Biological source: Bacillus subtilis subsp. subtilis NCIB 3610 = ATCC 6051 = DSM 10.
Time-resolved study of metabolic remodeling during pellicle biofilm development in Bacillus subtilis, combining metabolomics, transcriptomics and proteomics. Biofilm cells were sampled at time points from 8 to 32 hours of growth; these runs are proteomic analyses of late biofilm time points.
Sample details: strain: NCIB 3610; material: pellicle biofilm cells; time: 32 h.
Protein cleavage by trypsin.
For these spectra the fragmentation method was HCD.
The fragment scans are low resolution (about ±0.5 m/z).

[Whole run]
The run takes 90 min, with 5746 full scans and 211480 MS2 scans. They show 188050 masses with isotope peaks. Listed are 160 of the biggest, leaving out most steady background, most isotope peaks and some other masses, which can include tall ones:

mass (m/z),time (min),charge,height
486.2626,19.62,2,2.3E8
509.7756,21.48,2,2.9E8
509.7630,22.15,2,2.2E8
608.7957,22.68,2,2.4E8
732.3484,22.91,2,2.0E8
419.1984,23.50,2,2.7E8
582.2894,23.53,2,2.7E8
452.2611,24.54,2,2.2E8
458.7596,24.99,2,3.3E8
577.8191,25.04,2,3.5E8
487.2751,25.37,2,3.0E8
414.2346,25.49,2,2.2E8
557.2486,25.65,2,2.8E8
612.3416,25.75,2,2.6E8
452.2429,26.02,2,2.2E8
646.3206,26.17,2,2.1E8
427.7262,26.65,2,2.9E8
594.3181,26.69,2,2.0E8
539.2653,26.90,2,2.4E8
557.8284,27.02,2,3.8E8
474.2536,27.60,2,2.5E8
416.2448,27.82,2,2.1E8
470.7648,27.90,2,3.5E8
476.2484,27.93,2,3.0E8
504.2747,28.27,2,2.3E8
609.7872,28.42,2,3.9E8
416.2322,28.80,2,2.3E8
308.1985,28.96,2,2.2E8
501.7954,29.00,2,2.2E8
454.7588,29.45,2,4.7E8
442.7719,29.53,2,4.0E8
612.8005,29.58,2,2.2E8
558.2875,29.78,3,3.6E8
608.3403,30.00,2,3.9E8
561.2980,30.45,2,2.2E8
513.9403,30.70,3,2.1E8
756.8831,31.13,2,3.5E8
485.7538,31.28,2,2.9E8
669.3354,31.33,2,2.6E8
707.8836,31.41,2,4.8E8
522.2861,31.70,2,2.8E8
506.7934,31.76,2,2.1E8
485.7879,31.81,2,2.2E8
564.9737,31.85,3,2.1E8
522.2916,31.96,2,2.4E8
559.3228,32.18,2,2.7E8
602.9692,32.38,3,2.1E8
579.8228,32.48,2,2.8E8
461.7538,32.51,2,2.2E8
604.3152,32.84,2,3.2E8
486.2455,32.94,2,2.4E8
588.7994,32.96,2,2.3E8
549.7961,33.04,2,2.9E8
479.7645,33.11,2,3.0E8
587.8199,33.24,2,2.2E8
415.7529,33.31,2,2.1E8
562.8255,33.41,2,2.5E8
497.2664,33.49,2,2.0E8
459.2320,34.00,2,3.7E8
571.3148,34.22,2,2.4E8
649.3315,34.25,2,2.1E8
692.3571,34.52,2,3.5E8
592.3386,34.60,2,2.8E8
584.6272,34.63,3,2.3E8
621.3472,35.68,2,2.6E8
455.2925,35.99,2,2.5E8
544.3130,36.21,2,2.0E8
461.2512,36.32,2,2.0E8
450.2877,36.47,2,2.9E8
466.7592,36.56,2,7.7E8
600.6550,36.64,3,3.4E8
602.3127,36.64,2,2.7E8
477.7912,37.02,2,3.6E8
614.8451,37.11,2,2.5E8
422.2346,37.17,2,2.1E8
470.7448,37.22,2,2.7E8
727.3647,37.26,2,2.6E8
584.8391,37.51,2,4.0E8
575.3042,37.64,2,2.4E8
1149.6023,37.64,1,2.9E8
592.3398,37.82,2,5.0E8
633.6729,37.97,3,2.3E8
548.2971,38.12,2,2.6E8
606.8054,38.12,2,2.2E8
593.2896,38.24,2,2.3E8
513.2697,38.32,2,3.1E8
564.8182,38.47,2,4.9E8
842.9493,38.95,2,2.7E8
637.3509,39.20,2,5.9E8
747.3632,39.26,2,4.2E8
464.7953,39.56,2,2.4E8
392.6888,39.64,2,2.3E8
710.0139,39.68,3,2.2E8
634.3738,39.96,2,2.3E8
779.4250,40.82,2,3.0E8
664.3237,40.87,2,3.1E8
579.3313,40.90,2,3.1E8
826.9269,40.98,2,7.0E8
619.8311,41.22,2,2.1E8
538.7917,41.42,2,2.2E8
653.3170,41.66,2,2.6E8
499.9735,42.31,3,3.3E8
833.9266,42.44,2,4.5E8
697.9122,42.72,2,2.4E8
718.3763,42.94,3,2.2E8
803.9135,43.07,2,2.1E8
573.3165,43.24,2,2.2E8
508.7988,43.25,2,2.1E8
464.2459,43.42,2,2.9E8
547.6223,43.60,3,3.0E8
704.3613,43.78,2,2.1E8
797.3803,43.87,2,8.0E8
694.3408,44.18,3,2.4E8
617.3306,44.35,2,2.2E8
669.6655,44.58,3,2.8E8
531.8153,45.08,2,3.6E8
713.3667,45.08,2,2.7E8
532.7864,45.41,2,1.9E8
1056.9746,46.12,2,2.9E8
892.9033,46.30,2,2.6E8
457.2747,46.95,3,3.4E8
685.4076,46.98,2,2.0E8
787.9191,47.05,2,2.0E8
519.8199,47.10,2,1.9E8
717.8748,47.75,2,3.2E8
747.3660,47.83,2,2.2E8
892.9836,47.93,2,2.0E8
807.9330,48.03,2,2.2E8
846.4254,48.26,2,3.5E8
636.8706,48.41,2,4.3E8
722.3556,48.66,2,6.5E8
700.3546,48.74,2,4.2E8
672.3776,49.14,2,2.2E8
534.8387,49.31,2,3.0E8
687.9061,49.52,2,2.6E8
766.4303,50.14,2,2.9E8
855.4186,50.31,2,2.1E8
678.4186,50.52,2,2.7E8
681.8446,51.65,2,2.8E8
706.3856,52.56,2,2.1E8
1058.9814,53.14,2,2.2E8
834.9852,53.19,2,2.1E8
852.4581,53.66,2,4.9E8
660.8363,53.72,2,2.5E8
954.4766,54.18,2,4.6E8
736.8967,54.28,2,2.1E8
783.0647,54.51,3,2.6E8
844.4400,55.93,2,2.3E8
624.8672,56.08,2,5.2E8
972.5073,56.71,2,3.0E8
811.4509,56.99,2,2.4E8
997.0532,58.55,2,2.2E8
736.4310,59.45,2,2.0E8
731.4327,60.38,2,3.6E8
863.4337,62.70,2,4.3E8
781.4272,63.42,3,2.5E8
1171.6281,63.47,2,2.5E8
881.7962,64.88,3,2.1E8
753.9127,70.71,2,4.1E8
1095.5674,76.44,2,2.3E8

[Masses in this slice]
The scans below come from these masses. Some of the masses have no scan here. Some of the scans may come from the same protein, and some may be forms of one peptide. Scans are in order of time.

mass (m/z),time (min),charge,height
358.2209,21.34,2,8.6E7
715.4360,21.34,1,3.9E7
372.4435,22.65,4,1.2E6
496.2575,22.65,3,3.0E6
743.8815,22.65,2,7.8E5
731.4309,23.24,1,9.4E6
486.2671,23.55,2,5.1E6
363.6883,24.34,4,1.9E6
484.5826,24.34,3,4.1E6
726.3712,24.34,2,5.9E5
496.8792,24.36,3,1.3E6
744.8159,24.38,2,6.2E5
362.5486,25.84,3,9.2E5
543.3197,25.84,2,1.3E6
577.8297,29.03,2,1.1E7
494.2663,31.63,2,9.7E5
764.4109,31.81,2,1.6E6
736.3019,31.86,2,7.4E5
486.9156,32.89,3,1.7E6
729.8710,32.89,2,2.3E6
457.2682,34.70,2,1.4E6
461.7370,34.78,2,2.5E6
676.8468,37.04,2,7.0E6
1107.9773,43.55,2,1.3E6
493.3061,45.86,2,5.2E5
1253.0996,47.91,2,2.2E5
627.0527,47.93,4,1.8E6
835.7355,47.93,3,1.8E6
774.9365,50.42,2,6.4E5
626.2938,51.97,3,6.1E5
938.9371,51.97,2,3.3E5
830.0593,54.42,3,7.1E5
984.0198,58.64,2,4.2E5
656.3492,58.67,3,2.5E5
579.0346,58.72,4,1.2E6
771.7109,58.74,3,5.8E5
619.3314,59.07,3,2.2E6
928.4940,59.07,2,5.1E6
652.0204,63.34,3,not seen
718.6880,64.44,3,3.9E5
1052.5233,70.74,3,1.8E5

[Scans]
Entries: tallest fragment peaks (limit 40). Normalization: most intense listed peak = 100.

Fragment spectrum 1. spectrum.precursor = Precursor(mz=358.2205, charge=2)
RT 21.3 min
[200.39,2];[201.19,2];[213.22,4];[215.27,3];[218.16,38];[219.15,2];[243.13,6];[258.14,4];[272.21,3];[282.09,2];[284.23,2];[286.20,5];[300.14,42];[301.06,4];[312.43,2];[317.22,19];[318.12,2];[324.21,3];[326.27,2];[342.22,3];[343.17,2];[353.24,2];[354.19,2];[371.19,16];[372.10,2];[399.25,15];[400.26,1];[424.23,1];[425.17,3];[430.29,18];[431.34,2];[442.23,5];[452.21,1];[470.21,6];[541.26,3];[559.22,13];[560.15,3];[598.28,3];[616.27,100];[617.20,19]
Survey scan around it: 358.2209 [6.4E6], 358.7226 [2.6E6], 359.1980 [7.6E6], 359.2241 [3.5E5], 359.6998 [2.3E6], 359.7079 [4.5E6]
Interpretation: VGELVAK
Chance of being right: 0.85
From: Large ribosomal subunit protein uL18 (rplR, P46899)
Marked peaks: 218.16: y2, 317.22: y3, 430.29: y4, 559.22: y5, 616.27: y6, 286.20: b3, 399.25: b4, 598.28: y6-H2O, 258.14: a3, 371.19: a4, 400.26: b4 iso1, 431.34: y4 iso1, 560.15: y5 iso1, 617.20: y6 iso1

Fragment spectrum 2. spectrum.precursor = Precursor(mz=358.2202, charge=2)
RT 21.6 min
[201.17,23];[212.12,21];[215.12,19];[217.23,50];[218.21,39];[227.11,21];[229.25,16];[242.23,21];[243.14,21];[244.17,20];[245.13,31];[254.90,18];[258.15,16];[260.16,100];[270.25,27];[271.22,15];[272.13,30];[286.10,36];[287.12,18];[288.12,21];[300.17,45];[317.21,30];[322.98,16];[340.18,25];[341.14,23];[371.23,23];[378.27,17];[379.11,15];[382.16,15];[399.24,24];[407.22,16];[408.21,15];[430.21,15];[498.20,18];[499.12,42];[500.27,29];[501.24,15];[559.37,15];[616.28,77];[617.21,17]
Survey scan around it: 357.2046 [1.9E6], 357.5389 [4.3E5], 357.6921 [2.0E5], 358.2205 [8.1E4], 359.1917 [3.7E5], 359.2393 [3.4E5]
The same precursor as scan 1 and at about the same time. The peaks in common include that scan's b3, b4, y3, y4, y5 and y6.
Interpretation: VGELVAK
Chance of being right: 0.85
From: Large ribosomal subunit protein uL18 (rplR, P46899)
Marked peaks: 317.21: y3, 430.21: y4, 559.37: y5, 616.28: y6, 286.10: b3, 399.24: b4, 498.20: b5, 258.15: a3, 617.21: y6 iso1

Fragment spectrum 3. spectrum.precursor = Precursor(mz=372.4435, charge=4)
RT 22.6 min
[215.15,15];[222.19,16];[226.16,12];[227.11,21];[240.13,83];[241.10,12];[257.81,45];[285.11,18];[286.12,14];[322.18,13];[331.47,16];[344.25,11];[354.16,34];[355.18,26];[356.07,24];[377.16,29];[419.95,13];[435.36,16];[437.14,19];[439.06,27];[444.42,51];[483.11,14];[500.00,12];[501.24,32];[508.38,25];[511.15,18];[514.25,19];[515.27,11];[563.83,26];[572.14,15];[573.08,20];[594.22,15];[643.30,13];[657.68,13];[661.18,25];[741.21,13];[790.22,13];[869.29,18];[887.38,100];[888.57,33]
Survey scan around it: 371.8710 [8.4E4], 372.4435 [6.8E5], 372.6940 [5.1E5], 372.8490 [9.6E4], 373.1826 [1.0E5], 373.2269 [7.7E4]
Interpretation: ATGLEKPEFHTEK
Chance of being right: 0.99
From: Uncharacterized zinc protease YmxG (ymxG, Q04805)
Marked peaks: 377.16: y3, 514.25: y4, 257.81: y4^2+, 661.18: y5, 790.22: y6, 887.38: y7, 444.42: y7^2+, 508.38: y8^2+, 573.08: y9^2+, 419.95: y10^3+, 657.68: y11^2+, 439.06: y11^3+, 643.30: y5-H2O, 888.57: y7 iso1

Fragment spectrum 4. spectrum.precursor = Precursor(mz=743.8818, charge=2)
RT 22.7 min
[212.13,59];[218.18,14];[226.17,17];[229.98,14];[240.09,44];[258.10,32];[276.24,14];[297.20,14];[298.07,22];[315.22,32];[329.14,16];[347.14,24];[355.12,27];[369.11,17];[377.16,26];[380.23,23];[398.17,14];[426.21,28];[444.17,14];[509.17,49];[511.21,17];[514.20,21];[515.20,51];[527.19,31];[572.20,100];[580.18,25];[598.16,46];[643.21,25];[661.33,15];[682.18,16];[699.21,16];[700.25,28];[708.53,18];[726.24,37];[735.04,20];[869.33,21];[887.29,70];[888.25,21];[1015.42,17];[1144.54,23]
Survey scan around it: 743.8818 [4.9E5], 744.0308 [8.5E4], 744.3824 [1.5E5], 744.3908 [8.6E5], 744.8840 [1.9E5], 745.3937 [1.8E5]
Same neutral mass as scan 3, at another charge and at about the same time. The peaks in common include that scan's y3, y4, y5 and y7.
Interpretation: ATGLEKPEFHTEK
Chance of being right: 0.99
From: Uncharacterized zinc protease YmxG (ymxG, Q04805)
Marked peaks: 276.24: y2, 377.16: y3, 514.20: y4, 661.33: y5, 887.29: y7, 1015.42: y8, 1144.54: y9, 708.53: y12^2+, 229.98: b3, 258.10: y2-H2O, 643.21: y5-H2O, 869.33: y7-H2O, 212.13: b3-H2O, 315.22: a4, 444.17: a5 or y7^2+, 735.04: prec-H2O^2+, 888.25: y7 iso1

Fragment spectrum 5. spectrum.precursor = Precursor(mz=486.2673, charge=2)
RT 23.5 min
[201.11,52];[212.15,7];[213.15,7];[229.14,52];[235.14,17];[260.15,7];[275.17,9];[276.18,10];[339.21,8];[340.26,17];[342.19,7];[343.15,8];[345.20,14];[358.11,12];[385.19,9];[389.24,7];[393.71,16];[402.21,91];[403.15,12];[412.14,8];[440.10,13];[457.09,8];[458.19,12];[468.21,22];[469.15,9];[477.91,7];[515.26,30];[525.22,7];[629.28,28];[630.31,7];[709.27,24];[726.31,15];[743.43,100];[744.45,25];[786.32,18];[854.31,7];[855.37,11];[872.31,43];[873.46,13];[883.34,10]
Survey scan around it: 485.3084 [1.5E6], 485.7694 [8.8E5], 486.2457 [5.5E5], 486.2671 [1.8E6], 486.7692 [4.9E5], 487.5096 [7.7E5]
Interpretation: VENNIGGIR
Chance of being right: 0.99
From: Uncharacterized ABC transporter ATP-binding protein YwjA (ywjA, P45861)
Marked peaks: 345.20: y3, 402.21: y4, 515.26: y5, 629.28: y6, 743.43: y7, 872.31: y8, 229.14: b2, 343.15: b3, 457.09: b4, 385.19: y4-NH3, 854.31: y8-H2O, 855.37: y8-NH3, 212.15: b2-NH3, 440.10: b4-NH3, 201.11: a2, 403.15: y4 iso1, 630.31: y6 iso1, 744.45: y7 iso1, 873.46: y8 iso1

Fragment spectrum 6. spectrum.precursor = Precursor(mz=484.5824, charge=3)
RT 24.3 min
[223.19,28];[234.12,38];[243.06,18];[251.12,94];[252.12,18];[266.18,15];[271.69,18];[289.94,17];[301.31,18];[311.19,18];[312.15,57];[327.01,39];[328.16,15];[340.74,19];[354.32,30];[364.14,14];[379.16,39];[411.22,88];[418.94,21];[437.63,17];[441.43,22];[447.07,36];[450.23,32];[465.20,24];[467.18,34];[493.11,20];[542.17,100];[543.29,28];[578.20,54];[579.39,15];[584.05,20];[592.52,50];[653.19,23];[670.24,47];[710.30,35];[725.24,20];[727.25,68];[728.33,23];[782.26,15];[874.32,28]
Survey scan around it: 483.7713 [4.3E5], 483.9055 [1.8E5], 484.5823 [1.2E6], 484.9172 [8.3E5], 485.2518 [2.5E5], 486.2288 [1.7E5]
Interpretation: LHQAQFGQMVHR
Chance of being right: 0.99
From: Uncharacterized ABC transporter ATP-binding protein YwjA (ywjA, P45861)
Marked peaks: 312.15: y2, 411.22: y3, 542.17: y4, 271.69: y4^2+, 670.24: y5, 727.25: y6, 364.14: y6^2+, 243.06: y6^3+, 874.32: y7, 437.63: y7^2+, 251.12: b2, 379.16: b3, 450.23: b4, 578.20: b5, 725.24: b6, 782.26: b7, 653.19: y5-NH3, 354.32: b6-H2O^2+, 543.29: y4 iso1, 579.39: b5 iso1, 728.33: y6 iso1

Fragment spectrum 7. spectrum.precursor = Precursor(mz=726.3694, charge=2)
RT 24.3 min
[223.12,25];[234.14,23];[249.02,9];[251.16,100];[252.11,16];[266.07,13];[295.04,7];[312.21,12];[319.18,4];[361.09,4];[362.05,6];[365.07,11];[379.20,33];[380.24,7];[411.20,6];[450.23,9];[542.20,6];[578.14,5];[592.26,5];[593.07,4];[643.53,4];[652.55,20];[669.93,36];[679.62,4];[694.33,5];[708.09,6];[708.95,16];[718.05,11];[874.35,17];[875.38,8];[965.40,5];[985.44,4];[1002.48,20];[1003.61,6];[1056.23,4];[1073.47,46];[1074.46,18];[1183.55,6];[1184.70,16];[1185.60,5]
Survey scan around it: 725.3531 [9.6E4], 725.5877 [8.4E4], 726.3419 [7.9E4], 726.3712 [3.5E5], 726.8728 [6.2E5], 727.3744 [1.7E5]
The same neutral mass as scan 6, at another charge and at about the same time. The peaks in common include that scan's b2, b3, b4, b5, y2, y3, y4 and y7.
Interpretation: LHQAQFGQMVHR
Chance of being right: 0.99
From: Uncharacterized ABC transporter ATP-binding protein YwjA (ywjA, P45861)
Marked peaks: 312.21: y2, 411.20: y3, 542.20: y4, 874.35: y7, 1002.48: y8, 1073.47: y9, 669.93: y11^2+, 251.16: b2, 379.20: b3, 450.23: b4, 578.14: b5, 295.04: y2-NH3, 985.44: y8-NH3, 1183.55: y10-H2O, 234.14: b2-NH3, 361.09: b3-H2O, 362.05: b3-NH3, 223.12: a2, 380.24: b3 iso1, 875.38: y7 iso1, 1003.61: y8 iso1, 1074.46: y9 iso1

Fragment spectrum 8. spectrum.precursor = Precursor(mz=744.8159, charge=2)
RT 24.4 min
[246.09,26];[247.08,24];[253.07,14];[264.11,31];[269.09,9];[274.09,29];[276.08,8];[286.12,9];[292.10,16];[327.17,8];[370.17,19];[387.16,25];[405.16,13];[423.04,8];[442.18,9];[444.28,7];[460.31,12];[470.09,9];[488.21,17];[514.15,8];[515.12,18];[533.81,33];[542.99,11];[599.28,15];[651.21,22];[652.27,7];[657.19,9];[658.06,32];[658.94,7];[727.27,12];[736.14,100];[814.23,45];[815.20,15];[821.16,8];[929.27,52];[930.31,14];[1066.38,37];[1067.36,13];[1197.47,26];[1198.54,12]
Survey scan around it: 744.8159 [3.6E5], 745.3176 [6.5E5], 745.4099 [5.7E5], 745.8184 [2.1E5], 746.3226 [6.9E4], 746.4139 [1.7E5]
Interpretation: QYMHDYYTPDR
Chance of being right: 0.99
From: Uncharacterized zinc protease YmxG (ymxG, Q04805)
Marked peaks: 387.16: y3, 488.21: y4, 651.21: y5, 814.23: y6, 929.27: y7, 1066.38: y8, 533.81: y8^2+, 1197.47: y9, 599.28: y9^2+, 292.10: b2, 423.04: b3, 370.17: y3-NH3, 470.09: y4-H2O, 274.09: b2-H2O, 405.16: b3-H2O, 657.19: b5-H2O, 821.16: b6-NH3, 264.11: a2, 736.14: prec-H2O^2+, 652.27: y5 iso1, 815.20: y6 iso1, 930.31: y7 iso1, 1067.36: y8 iso1, 1198.54: y9 iso1

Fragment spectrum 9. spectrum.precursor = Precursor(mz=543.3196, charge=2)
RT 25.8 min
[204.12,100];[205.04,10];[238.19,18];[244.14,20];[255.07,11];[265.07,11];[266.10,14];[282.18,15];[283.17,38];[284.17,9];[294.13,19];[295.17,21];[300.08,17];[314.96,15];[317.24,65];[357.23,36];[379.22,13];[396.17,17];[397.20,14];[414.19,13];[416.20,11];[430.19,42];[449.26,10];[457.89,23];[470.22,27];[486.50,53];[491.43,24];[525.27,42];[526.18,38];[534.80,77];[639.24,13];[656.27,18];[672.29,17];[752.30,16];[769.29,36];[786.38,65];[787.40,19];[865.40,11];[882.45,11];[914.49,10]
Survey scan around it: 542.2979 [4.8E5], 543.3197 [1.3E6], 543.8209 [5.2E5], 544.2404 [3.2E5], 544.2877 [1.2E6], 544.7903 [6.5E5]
Interpretation: NGKNELLLGK
Chance of being right: 0.99
From: Uncharacterized zinc protease YmxG (ymxG, Q04805)
Marked peaks: 204.12: y2, 317.24: y3, 430.19: y4, 672.29: y6, 786.38: y7, 914.49: y8, 457.89: y8^2+, 486.50: y9^2+, 300.08: b3, 414.19: b4, 656.27: b6, 769.29: b7, 882.45: b8, 470.22: b9^2+, 396.17: b4-H2O, 639.24: b6-NH3, 752.30: b7-NH3, 865.40: b8-NH3, 787.40: y7 iso1

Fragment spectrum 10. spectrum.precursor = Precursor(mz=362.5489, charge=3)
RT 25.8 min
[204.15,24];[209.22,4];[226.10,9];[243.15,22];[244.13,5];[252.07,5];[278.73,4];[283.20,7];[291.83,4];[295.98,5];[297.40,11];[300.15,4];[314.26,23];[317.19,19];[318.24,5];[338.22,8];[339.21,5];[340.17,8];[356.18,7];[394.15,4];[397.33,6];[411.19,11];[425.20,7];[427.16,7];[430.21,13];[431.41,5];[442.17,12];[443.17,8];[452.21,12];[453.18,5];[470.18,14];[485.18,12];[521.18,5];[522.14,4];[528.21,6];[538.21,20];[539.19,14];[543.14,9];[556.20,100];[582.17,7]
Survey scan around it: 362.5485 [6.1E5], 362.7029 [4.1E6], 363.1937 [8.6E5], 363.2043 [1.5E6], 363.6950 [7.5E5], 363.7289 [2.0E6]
Same neutral mass as scan 9, in a different charge state and at about the same time. Recurring here: that scan's b9^2+, y2, y3 and y4.
Interpretation: NGKNELLLGK
Chance of being right: 0.98
From: Uncharacterized zinc protease YmxG (ymxG, Q04805)
Marked peaks: 204.15: y2, 317.19: y3, 430.21: y4, 543.14: b5, 442.17: b8^2+, 470.18: b9^2+, 431.41: y4 iso1

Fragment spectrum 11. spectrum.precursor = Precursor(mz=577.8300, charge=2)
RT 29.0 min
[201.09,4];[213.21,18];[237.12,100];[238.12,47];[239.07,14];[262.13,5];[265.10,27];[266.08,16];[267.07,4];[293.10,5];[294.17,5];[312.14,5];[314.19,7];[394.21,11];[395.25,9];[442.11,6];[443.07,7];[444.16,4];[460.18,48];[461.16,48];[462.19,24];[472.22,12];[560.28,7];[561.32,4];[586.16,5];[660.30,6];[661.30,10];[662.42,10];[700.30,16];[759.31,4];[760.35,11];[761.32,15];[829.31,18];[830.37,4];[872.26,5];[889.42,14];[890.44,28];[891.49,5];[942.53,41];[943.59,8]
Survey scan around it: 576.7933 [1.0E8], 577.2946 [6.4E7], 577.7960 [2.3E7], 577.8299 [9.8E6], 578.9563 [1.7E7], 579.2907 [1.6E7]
Interpretation: IVLENNPTVR
Chance of being right: 0.90
From: Uncharacterized zinc protease YmxG (ymxG, Q04805)
Marked peaks: 472.22: y4, 586.16: y5, 700.30: y6, 829.31: y7, 942.53: y8, 213.21: b2, 830.37: y7 iso1, 943.59: y8 iso1

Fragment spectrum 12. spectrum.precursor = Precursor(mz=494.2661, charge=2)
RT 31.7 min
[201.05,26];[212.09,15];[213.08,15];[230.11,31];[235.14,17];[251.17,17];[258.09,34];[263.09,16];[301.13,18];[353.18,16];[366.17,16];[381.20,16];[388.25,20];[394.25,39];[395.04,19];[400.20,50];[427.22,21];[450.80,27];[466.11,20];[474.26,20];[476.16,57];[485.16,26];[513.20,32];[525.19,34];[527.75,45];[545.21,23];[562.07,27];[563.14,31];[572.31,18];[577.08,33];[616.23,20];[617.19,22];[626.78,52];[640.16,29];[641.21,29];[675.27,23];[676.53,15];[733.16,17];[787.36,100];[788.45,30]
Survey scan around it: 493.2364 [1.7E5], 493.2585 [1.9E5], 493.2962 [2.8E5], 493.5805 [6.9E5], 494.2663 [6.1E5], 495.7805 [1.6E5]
Interpretation: SLFDHLQK
Chance of being right: 0.98
From: Uncharacterized ABC transporter ATP-binding protein YwjA (ywjA, P45861)
Marked peaks: 388.25: y3, 525.19: y4, 263.09: y4^2+, 640.16: y5, 787.36: y6, 394.25: y6^2+, 450.80: y7^2+, 201.05: b2, 485.16: prec-H2O^2+, 788.45: y6 iso1

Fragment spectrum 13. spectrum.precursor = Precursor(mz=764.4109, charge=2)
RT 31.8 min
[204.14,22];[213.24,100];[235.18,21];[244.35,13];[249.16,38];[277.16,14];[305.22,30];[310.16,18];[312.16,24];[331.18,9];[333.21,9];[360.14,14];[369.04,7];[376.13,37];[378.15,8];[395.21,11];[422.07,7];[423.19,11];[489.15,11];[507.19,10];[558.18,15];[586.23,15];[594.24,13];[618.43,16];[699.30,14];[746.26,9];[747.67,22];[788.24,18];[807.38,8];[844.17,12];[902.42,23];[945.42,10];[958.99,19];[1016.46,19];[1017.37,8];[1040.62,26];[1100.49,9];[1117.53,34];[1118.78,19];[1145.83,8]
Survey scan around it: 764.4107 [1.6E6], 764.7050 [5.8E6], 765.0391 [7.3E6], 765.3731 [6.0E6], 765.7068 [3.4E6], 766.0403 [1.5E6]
Interpretation: IVVVTNNGIEEQGR
Chance of being right: 0.99
From: Uncharacterized ABC transporter ATP-binding protein YwjA (ywjA, P45861)
Marked peaks: 360.14: y3, 489.15: y4, 618.43: y5, 788.24: y7, 902.42: y8, 1016.46: y9, 1117.53: y10, 213.24: b2, 312.16: b3, 1100.49: y10-NH3, 1017.37: y9 iso1

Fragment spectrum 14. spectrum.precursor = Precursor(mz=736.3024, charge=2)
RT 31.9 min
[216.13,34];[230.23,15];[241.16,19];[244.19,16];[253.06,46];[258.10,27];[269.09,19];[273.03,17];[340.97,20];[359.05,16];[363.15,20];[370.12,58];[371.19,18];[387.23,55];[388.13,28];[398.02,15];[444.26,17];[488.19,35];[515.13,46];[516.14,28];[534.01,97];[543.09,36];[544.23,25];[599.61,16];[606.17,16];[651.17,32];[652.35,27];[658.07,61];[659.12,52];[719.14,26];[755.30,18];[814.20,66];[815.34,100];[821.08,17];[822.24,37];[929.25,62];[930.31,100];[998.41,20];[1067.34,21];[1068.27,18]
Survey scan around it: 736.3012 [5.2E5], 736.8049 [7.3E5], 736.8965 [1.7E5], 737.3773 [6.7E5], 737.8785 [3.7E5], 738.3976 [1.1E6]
Relative to scan 8, the neutral mass is about 17.03 Da lighter. Shared peaks include that scan's y3, y4, y5, y6, y7 and y9^2+.
Interpretation: [Gln->pyro-Glu]-QYMHDYYTPDR
Chance of being right: 0.99
From: Uncharacterized zinc protease YmxG (ymxG, Q04805)
Marked peaks: 387.23: y3, 488.19: y4, 651.17: y5, 814.20: y6, 929.25: y7, 599.61: y9^2+, 543.09: b4, 658.07: b5, 821.08: b6, 273.03: y2-NH3, 258.10: b2-NH3, 1067.34: b8-H2O, 515.13: a4

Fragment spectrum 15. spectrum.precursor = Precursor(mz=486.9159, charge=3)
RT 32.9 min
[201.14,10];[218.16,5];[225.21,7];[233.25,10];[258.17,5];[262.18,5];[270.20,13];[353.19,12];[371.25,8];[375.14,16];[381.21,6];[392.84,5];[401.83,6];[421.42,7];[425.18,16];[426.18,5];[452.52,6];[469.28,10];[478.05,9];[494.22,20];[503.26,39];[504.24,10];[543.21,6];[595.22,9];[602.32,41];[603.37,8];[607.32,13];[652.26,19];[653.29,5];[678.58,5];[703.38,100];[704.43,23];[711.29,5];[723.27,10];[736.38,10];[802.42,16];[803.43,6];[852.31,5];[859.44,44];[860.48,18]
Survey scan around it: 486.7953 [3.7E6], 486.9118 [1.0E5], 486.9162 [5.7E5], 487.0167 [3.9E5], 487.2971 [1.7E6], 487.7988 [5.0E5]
Interpretation: HQDLIEAGGLYSR
Chance of being right: 0.99
From: Uncharacterized ABC transporter ATP-binding protein YwjA (ywjA, P45861)
Marked peaks: 262.18: y2, 425.18: y3, 595.22: y5, 723.27: y7, 852.31: y8, 381.21: b3, 494.22: b4, 607.32: b5, 736.38: b6, 353.19: a3 or y7-H2O^2+, 652.26: y6 or y12-H2O^2+, 426.18: y3 iso1

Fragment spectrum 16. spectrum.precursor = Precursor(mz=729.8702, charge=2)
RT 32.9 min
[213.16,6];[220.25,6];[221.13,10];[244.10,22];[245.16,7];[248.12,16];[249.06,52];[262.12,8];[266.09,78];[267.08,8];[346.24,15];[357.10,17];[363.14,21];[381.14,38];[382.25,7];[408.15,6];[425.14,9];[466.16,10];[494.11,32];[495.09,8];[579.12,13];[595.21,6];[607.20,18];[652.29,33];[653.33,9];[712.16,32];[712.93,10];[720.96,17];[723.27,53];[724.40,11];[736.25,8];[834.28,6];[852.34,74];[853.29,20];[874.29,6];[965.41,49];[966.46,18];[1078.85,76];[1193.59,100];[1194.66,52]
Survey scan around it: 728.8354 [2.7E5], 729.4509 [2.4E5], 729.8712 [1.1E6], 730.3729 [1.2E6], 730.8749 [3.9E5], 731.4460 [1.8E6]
Same neutral mass as scan 15, in a different charge state and at about the same time. The peaks in common include scan 15's b4, b5, b6, y2, y3, y5, y7 and y8.
Interpretation: HQDLIEAGGLYSR
Chance of being right: 0.99
From: Uncharacterized ABC transporter ATP-binding protein YwjA (ywjA, P45861)
Marked peaks: 262.12: y2, 425.14: y3, 595.21: y5, 652.29: y6, 723.27: y7, 852.34: y8, 965.41: y9, 1193.59: y11, 266.09: b2, 381.14: b3, 494.11: b4, 607.20: b5, 736.25: b6, 244.10: y2-H2O, 408.15: y3-NH3, 834.28: y8-H2O, 248.12: b2-H2O, 249.06: b2-NH3, 363.14: b3-H2O, 466.16: a4, 720.96: prec-H2O^2+, 382.25: b3 iso1, 495.09: b4 iso1, 653.33: y6 iso1, 724.40: y7 iso1, 853.29: y8 iso1, 966.46: y9 iso1, 1194.66: y11 iso1

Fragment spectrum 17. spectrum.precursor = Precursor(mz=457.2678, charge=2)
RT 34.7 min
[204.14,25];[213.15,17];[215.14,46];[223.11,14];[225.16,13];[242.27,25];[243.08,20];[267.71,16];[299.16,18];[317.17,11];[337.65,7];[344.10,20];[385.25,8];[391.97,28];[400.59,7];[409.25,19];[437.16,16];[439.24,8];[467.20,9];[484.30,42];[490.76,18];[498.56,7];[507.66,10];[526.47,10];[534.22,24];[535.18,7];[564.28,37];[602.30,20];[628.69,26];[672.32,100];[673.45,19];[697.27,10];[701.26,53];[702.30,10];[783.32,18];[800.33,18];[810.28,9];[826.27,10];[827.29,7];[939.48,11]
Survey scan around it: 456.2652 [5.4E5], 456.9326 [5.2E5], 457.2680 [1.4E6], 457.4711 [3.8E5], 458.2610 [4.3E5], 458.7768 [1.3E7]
Interpretation: IQGMPVIR
Chance of being right: 0.80
From: Putative multidrug export ATP-binding/permease protein YgaD (ygaD, P71082), if the peptide is right
Marked peaks: 484.30: y4, 672.32: y6, 800.33: y7, 400.59: y7^2+, 242.27: b2, 299.16: b3, 225.16: b2-NH3, 673.45: y6 iso1

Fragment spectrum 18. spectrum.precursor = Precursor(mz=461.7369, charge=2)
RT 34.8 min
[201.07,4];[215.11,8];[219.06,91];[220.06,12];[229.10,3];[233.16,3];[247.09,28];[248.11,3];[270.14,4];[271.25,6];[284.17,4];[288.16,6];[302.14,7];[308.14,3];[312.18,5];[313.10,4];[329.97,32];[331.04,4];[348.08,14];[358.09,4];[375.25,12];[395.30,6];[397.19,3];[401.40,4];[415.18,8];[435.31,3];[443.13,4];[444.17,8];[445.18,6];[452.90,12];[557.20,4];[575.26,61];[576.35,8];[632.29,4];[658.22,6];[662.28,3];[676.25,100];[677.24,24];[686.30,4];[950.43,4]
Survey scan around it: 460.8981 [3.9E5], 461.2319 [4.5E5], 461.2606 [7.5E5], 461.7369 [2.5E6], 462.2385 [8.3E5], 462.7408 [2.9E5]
Interpretation: DMTLSSLR
Chance of being right: 0.98
From: Uncharacterized ABC transporter ATP-binding protein YwjA (ywjA, P45861)
Marked peaks: 288.16: y2, 375.25: y3, 575.26: y5, 676.25: y6, 247.09: b2, 348.08: b3, 270.14: y2-H2O, 271.25: y2-NH3, 358.09: y3-NH3, 557.20: y5-H2O, 658.22: y6-H2O, 229.10: b2-H2O, 443.13: b4-H2O, 219.06: a2, 329.97: b3-H2O or y6-H2O^2+, 452.90: prec-H2O^2+, 576.35: y5 iso1, 677.24: y6 iso1

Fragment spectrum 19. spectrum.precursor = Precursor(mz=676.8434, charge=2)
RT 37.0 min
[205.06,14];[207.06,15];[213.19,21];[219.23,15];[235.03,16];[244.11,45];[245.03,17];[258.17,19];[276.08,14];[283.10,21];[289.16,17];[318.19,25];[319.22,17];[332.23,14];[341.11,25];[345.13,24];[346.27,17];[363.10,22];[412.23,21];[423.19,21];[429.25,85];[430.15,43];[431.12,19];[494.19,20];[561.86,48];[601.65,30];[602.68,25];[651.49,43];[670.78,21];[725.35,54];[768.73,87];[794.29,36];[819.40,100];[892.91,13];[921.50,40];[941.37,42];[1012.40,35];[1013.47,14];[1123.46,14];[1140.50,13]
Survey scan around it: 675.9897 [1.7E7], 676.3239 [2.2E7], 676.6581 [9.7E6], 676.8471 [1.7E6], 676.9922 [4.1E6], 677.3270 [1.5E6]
Interpretation: LVQAFGNEAFEK
Chance of being right: 0.90
From: Uncharacterized ABC transporter ATP-binding protein YwjA (ywjA, P45861)
Marked peaks: 276.08: y2, 423.19: y3, 494.19: y4, 794.29: y7, 941.37: y8, 1012.40: y9, 1140.50: y10, 213.19: b2, 341.11: b3, 412.23: b4, 258.17: y2-H2O, 1123.46: y10-NH3, 1013.47: y9 iso1

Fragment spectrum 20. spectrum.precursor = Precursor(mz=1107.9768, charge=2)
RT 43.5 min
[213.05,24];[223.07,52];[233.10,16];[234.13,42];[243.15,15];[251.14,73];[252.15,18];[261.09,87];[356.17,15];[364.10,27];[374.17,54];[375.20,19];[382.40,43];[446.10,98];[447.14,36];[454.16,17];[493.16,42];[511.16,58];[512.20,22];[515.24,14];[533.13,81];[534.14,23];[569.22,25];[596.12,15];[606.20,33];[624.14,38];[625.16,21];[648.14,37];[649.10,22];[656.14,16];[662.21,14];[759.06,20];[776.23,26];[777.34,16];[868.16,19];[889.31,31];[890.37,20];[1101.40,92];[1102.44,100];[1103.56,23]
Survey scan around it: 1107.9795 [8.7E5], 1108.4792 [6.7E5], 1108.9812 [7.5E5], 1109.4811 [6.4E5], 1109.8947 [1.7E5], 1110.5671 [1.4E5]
Interpretation: SYMELMETEPDIQDSPDSK
Chance of being right: 0.99
From: Uncharacterized ABC transporter ATP-binding protein YwjA (ywjA, P45861)
Marked peaks: 234.13: y2, 446.10: y4, 533.13: y5, 648.14: y6, 776.23: y7, 889.31: y8, 1101.40: y10, 251.14: b2, 511.16: b4, 624.14: b5, 515.24: y5-H2O, 233.10: b2-H2O, 364.10: b3-H2O, 493.16: b4-H2O, 606.20: b5-H2O, 223.07: a2, 596.12: a5, 447.14: y4 iso1, 512.20: b4 iso1, 534.14: y5 iso1, 625.16: b5 iso1, 777.34: y7 iso1, 890.37: y8 iso1

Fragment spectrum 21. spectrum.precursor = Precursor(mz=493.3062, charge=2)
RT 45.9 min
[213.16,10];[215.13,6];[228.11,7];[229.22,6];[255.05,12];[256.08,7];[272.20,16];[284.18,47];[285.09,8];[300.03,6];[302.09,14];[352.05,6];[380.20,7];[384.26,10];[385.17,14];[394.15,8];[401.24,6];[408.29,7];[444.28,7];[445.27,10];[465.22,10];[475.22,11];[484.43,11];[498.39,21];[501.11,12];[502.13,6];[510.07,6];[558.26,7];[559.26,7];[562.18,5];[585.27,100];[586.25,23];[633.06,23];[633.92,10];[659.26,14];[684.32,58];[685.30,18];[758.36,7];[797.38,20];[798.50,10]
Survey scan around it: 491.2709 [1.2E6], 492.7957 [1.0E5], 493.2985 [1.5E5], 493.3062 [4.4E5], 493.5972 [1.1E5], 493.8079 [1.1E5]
Interpretation: STLVSLIPR
Chance of being right: 0.99
From: Putative multidrug export ATP-binding/permease protein YgaD (ygaD, P71082)
Marked peaks: 272.20: y2, 385.17: y3, 498.39: y4, 585.27: y5, 684.32: y6, 797.38: y7, 302.09: b3, 401.24: b4, 255.05: y2-NH3, 284.18: b3-H2O or y5-H2O^2+, 484.43: prec-H2O^2+, 586.25: y5 iso1, 685.30: y6 iso1, 798.50: y7 iso1

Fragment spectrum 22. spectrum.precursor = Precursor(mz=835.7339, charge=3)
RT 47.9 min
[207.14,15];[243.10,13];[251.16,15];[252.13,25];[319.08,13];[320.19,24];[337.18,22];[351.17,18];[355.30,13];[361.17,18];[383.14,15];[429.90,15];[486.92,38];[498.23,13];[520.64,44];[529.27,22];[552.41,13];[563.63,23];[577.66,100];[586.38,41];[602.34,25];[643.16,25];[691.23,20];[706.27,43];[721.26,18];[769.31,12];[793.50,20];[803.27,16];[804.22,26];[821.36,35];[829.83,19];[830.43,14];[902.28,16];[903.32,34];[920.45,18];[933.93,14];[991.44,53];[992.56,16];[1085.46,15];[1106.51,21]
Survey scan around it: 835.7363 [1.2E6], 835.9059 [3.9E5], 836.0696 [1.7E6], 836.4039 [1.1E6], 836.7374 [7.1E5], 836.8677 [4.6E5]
Interpretation: QAHLEELVHNMPDGLDTMIGER
Chance of being right: 0.90
From: Uncharacterized ABC transporter ATP-binding protein YwjA (ywjA, P45861)
Marked peaks: 361.17: y3, 706.27: y6, 991.44: y9, 1106.51: y10, 602.34: y11^2+, 793.50: y14^2+, 1085.46: y19^2+, 337.18: b3, 920.45: b8, 586.38: b10^2+, 319.08: b3-H2O, 320.19: b3-NH3, 529.27: b9^2+ or y14^3+, 691.23: b6-NH3 or b12-H2O^2+, 803.27: y7-H2O or b7-H2O, 821.36: y7 or b7, 829.83: prec-H2O^3+, 992.56: y9 iso1

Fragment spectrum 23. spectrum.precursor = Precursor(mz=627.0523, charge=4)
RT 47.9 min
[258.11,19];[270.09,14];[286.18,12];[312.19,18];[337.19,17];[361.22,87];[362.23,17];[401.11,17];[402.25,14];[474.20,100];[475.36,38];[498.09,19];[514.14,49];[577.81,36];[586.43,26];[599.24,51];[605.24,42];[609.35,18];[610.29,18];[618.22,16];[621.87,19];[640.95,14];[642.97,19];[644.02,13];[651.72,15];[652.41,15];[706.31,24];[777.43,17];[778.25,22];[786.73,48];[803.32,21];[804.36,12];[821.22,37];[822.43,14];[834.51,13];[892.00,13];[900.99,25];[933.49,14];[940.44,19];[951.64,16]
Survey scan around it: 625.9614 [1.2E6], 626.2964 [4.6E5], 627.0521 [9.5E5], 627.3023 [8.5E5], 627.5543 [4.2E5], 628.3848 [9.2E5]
The same neutral mass as scan 22, at another charge and at about the same time. Recurring here: that scan's b3, b10^2+, y3 and y6.
Interpretation: QAHLEELVHNMPDGLDTMIGER
Chance of being right: 0.99
From: Uncharacterized ABC transporter ATP-binding protein YwjA (ywjA, P45861)
Marked peaks: 361.22: y3, 474.20: y4, 605.24: y5, 706.31: y6, 337.19: b3, 586.43: b10^2+, 651.72: b11^2+, 786.73: b14^2+, 286.18: y2-H2O, 777.43: b14-H2O^2+, 642.97: b11-H2O^2+ or y17^3+, 803.32: b7-H2O or y7-H2O, 821.22: y7 or b7, 362.23: y3 iso1, 475.36: y4 iso1

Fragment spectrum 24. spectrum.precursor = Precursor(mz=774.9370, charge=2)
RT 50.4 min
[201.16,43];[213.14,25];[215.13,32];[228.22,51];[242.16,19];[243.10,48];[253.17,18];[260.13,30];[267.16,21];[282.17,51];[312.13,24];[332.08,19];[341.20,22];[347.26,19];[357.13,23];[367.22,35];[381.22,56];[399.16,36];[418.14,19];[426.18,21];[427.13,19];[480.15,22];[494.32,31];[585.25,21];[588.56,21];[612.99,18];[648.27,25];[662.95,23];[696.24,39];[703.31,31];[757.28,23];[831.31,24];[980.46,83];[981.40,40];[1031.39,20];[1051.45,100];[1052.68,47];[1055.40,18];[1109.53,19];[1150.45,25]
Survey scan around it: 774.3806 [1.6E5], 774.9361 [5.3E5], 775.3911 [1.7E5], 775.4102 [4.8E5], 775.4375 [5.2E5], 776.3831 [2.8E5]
Interpretation: VVISVAGNISDSFIK
Chance of being right: 0.99
From: Uncharacterized zinc protease YmxG (ymxG, Q04805)
Marked peaks: 260.13: y2, 494.32: y4, 696.24: y6, 980.46: y9, 1051.45: y10, 1150.45: y11, 312.13: b3, 399.16: b4, 1055.40: b11, 242.16: y2-H2O, 243.10: y2-NH3, 381.22: b4-H2O, 480.15: b5-H2O, 981.40: y9 iso1

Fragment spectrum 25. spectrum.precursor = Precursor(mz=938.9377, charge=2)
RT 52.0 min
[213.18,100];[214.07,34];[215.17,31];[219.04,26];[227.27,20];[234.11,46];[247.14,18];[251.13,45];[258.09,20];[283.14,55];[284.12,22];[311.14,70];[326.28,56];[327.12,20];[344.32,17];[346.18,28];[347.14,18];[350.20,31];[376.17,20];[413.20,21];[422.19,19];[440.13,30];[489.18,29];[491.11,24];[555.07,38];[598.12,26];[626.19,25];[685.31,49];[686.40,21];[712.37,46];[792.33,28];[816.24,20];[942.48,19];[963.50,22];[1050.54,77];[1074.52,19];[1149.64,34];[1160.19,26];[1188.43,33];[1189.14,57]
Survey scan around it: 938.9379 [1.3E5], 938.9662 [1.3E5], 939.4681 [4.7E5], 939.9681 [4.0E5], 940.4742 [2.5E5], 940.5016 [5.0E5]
Interpretation: M[Oxidation]YEDAPDDIVHDLLSK
Chance of being right: 0.90
From: Uncharacterized zinc protease YmxG (ymxG, Q04805)
Marked peaks: 234.11: y2, 712.37: y6, 311.14: b2, 440.13: b3, 555.07: b4, 626.19: b5, 422.19: b3-H2O, 283.14: a2, 598.12: a5

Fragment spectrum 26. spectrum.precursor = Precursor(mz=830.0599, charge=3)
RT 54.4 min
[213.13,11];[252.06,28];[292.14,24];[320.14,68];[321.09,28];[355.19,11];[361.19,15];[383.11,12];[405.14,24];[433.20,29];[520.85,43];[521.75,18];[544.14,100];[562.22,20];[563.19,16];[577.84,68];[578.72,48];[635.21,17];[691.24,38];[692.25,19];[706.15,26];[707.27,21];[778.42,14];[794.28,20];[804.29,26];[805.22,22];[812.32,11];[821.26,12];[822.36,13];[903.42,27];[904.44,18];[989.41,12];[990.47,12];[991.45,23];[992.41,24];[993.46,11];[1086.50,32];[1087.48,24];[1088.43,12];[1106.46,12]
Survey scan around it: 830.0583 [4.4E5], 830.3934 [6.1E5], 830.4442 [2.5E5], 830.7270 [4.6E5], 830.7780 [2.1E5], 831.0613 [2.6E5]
Against scan 22, the neutral mass is about 17.02 Da lighter. The peaks in common include that scan's y3, y9 and y10. Moved by the same mass, divided by the ion's charge: scan 22's b3 to 320.14, b8 to 903.42, b10^2+ to 577.84.
Interpretation: [Gln->pyro-Glu]-QAHLEELVHNMPDGLDTMIGER
Chance of being right: 0.99
From: Uncharacterized ABC transporter ATP-binding protein YwjA (ywjA, P45861)
Marked peaks: 361.19: y3, 821.26: y7, 991.45: y9, 1106.46: y10, 320.14: b3, 433.20: b4, 562.22: b5, 691.24: b6, 903.42: b8, 520.85: b9^2+, 577.84: b10^2+, 544.14: b5-H2O, 292.14: a3, 405.14: a4, 804.29: b7 or y7-NH3, 692.25: b6 iso1, 904.44: b8 iso1

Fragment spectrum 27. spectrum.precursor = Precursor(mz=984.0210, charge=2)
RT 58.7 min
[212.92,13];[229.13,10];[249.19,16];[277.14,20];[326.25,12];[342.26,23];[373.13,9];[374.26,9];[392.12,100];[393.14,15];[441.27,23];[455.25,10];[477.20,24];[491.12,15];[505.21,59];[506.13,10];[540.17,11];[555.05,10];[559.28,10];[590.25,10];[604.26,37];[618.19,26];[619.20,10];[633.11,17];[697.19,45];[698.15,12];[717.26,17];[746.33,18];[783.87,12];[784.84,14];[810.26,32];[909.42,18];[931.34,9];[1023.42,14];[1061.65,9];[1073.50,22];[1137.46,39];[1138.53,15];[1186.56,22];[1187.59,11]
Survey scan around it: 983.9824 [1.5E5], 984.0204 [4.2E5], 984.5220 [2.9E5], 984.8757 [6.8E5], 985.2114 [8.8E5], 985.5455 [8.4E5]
Interpretation: IYDLIVLNNVLGGSM[Oxidation]SSR
Chance of being right: 0.99
From: Uncharacterized zinc protease YmxG (ymxG, Q04805)
Marked peaks: 697.19: y7, 810.26: y8, 909.42: y9, 455.25: y9^2+, 1023.42: y10, 1137.46: y11, 277.14: b2, 392.12: b3, 505.21: b4, 618.19: b5, 717.26: b6, 249.19: a2, 477.20: a4, 590.25: a5, 393.14: b3 iso1, 506.13: b4 iso1, 619.20: b5 iso1, 698.15: y7 iso1, 1138.53: y11 iso1

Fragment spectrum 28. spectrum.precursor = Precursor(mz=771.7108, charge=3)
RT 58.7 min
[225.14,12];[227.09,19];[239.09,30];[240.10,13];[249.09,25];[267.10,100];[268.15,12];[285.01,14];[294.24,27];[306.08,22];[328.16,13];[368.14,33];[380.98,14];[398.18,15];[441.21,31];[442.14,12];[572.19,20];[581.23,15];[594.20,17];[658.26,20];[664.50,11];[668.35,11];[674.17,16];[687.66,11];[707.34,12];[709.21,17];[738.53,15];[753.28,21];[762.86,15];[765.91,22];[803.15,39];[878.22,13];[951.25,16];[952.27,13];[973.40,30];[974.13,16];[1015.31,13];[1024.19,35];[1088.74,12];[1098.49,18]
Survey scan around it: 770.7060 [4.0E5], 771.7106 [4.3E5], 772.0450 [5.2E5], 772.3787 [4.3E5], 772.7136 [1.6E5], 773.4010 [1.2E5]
Interpretation: HETPEINGISHFLEHMFFK
Chance of being right: 0.99
From: Uncharacterized zinc protease YmxG (ymxG, Q04805)
Marked peaks: 294.24: y2, 441.21: y3, 572.19: y4, 709.21: y5, 1098.49: y8, 973.40: y16^2+, 1024.19: y17^2+, 1088.74: y18^2+, 267.10: b2, 368.14: b3, 594.20: b5, 707.34: b6, 878.22: b8, 738.53: b13^2+, 803.15: b14^2+, 674.17: b17^3+, 249.09: b2-H2O, 239.09: a2, 765.91: prec-H2O^3+, 442.14: y3 iso1

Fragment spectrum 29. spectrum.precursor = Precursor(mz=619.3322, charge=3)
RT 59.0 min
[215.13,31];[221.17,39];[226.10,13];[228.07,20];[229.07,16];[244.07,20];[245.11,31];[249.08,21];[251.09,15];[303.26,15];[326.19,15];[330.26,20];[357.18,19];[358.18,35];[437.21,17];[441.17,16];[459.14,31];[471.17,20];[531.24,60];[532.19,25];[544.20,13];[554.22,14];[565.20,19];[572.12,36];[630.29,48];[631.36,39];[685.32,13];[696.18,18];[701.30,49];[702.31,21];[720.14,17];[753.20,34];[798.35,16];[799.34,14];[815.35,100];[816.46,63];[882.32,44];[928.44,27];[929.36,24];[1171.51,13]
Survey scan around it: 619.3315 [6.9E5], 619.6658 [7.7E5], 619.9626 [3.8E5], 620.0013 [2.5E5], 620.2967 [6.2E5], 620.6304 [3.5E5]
Interpretation: TLDEIINELNAVNLER
Chance of being right: 0.99
From: Uncharacterized zinc protease YmxG (ymxG, Q04805)
Marked peaks: 531.24: y4, 630.29: y5, 701.30: y6, 815.35: y7, 1171.51: y10, 215.13: b2, 459.14: b4, 572.12: b5, 685.32: b6, 720.14: b13^2+, 798.35: y7-NH3, 441.17: b4-H2O, 554.22: b5-H2O, 544.20: a5, 928.44: y8 or b8, 532.19: y4 iso1, 702.31: y6 iso1, 816.46: y7 iso1

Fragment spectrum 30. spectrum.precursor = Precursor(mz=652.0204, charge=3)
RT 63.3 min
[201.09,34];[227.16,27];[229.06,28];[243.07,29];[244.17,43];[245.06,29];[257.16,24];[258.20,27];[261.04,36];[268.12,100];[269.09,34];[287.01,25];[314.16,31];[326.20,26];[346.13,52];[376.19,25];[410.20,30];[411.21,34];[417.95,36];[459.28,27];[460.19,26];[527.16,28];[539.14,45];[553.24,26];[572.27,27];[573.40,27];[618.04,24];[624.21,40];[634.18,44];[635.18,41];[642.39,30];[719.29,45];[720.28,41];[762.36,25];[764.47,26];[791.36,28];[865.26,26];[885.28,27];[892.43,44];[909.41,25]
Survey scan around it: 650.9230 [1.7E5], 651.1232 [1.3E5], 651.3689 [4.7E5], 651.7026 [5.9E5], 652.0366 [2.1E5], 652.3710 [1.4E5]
Interpretation: no peptide assigned

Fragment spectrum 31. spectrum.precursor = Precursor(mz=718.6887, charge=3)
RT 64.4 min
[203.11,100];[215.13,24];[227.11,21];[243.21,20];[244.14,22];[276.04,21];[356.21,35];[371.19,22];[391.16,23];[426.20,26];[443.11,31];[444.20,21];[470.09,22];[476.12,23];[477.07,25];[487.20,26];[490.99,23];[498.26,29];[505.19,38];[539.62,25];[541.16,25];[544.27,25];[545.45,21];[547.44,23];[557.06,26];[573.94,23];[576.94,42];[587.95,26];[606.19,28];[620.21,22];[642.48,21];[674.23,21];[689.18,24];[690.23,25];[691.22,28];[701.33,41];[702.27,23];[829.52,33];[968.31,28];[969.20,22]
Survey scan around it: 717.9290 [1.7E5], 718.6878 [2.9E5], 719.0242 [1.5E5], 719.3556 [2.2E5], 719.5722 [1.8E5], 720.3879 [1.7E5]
Interpretation: QLFTEDYALALISPSGNMPS
Chance of being right: 0.60
From: Uncharacterized zinc protease YmxG (ymxG, Q04805), if the peptide is right
Marked peaks: 203.11: y2, 505.19: y5, 689.18: y7, 968.31: b8, 576.94: b10^2+, 690.23: b12^2+, 487.20: y5-H2O, 371.19: b3-H2O, 969.20: b8 iso1

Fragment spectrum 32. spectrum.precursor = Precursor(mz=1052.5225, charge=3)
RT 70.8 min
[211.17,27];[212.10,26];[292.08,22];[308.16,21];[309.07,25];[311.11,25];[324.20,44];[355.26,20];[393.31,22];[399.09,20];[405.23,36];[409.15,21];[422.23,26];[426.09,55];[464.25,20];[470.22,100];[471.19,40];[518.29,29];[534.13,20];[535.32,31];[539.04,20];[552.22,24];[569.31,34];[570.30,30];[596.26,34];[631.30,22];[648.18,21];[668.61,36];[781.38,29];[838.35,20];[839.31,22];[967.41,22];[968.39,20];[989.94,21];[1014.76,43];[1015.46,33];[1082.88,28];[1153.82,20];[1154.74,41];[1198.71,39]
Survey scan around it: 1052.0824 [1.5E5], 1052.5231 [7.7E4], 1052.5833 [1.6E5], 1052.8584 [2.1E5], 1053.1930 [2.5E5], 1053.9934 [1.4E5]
Interpretation: NPPLLILDEATSALDLESEHYIQEAMDK
Chance of being right: 0.90
From: Putative multidrug export ATP-binding/permease protein YgaD (ygaD, P71082)
Marked peaks: 393.31: y3, 464.25: y4, 989.94: y17^2+, 1014.76: y27^3+, 309.07: b3, 422.23: b4, 535.32: b5, 539.04: b10^2+, 839.31: b16^2+, 292.08: b3-NH3, 405.23: b4-NH3, 518.29: b5-NH3, 631.30: y16^3+ or b6-NH3

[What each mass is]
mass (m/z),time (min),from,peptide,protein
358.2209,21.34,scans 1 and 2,VGELVAK,rplR
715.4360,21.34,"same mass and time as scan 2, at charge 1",VGELVAK,rplR
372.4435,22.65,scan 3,ATGLEKPEFHTEK,ymxG
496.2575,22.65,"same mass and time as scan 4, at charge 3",ATGLEKPEFHTEK,ymxG
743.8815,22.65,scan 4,ATGLEKPEFHTEK,ymxG
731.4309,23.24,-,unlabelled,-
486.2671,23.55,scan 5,VENNIGGIR,ywjA
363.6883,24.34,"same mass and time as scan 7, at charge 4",LHQAQFGQMVHR,ywjA
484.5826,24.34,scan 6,LHQAQFGQMVHR,ywjA
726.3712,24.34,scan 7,LHQAQFGQMVHR,ywjA
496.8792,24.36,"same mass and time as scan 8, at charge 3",QYMHDYYTPDR,ymxG
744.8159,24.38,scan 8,QYMHDYYTPDR,ymxG
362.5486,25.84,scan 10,NGKNELLLGK,ymxG
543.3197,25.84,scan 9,NGKNELLLGK,ymxG
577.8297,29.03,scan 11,IVLENNPTVR,ymxG
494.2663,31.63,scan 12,SLFDHLQK,ywjA
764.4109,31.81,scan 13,IVVVTNNGIEEQGR,ywjA
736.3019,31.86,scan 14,[Gln->pyro-Glu]-QYMHDYYTPDR,ymxG
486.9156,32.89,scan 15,HQDLIEAGGLYSR,ywjA
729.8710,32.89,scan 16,HQDLIEAGGLYSR,ywjA
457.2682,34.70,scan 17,IQGMPVIR (uncertain),"ygaD, if the peptide is right"
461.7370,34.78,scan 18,DMTLSSLR,ywjA
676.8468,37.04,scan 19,LVQAFGNEAFEK,ywjA
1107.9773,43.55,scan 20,SYMELMETEPDIQDSPDSK,ywjA
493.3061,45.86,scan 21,STLVSLIPR,ygaD
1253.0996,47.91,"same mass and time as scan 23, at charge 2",QAHLEELVHNMPDGLDTMIGER,ywjA
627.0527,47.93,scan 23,QAHLEELVHNMPDGLDTMIGER,ywjA
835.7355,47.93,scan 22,QAHLEELVHNMPDGLDTMIGER,ywjA
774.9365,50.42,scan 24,VVISVAGNISDSFIK,ymxG
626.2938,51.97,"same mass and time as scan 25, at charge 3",M[Oxidation]YEDAPDDIVHDLLSK,ymxG
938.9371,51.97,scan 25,M[Oxidation]YEDAPDDIVHDLLSK,ymxG
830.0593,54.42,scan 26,[Gln->pyro-Glu]-QAHLEELVHNMPDGLDTMIGER,ywjA
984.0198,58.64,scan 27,IYDLIVLNNVLGGSM[Oxidation]SSR,ymxG
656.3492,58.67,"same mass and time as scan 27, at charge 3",IYDLIVLNNVLGGSM[Oxidation]SSR,ymxG
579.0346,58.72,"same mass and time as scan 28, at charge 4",HETPEINGISHFLEHMFFK,ymxG
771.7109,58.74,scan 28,HETPEINGISHFLEHMFFK,ymxG
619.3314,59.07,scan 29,TLDEIINELNAVNLER,ymxG
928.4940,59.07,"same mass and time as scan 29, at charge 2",TLDEIINELNAVNLER,ymxG
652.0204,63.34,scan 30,unlabelled,-
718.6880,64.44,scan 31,QLFTEDYALALISPSGNMPS (uncertain),"ymxG, if the peptide is right"
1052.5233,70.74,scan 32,NPPLLILDEATSALDLESEHYIQEAMDK,ygaD

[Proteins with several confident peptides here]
- Scans 3, 4, 8, 9, 10, 11, 14, 24, 25, 27, 28 and 29: 9 peptides of Uncharacterized zinc protease YmxG (ymxG, Q04805). These scans cover residues 13-22, 36-54, 129-144, 173-198, 213-225, 251-268, 356-365 and 368-383 of its 409 residues. Scan 31 may belong here too.
- Scans 5, 6, 7, 12, 13, 15, 16, 18, 19, 20, 22, 23 and 26: 9 peptides of Uncharacterized ABC transporter ATP-binding protein YwjA (ywjA, P45861). These scans cover residues 92-99, 196-216, 306-324, 399-406, 445-466 and 537-575 of its 575 residues.
- Scans 21 and 32: 2 peptides of Putative multidrug export ATP-binding/permease protein YgaD (ygaD, P71082). These scans cover residues 382-390 and 496-523 of its 580 residues. Scan 17 may belong here too.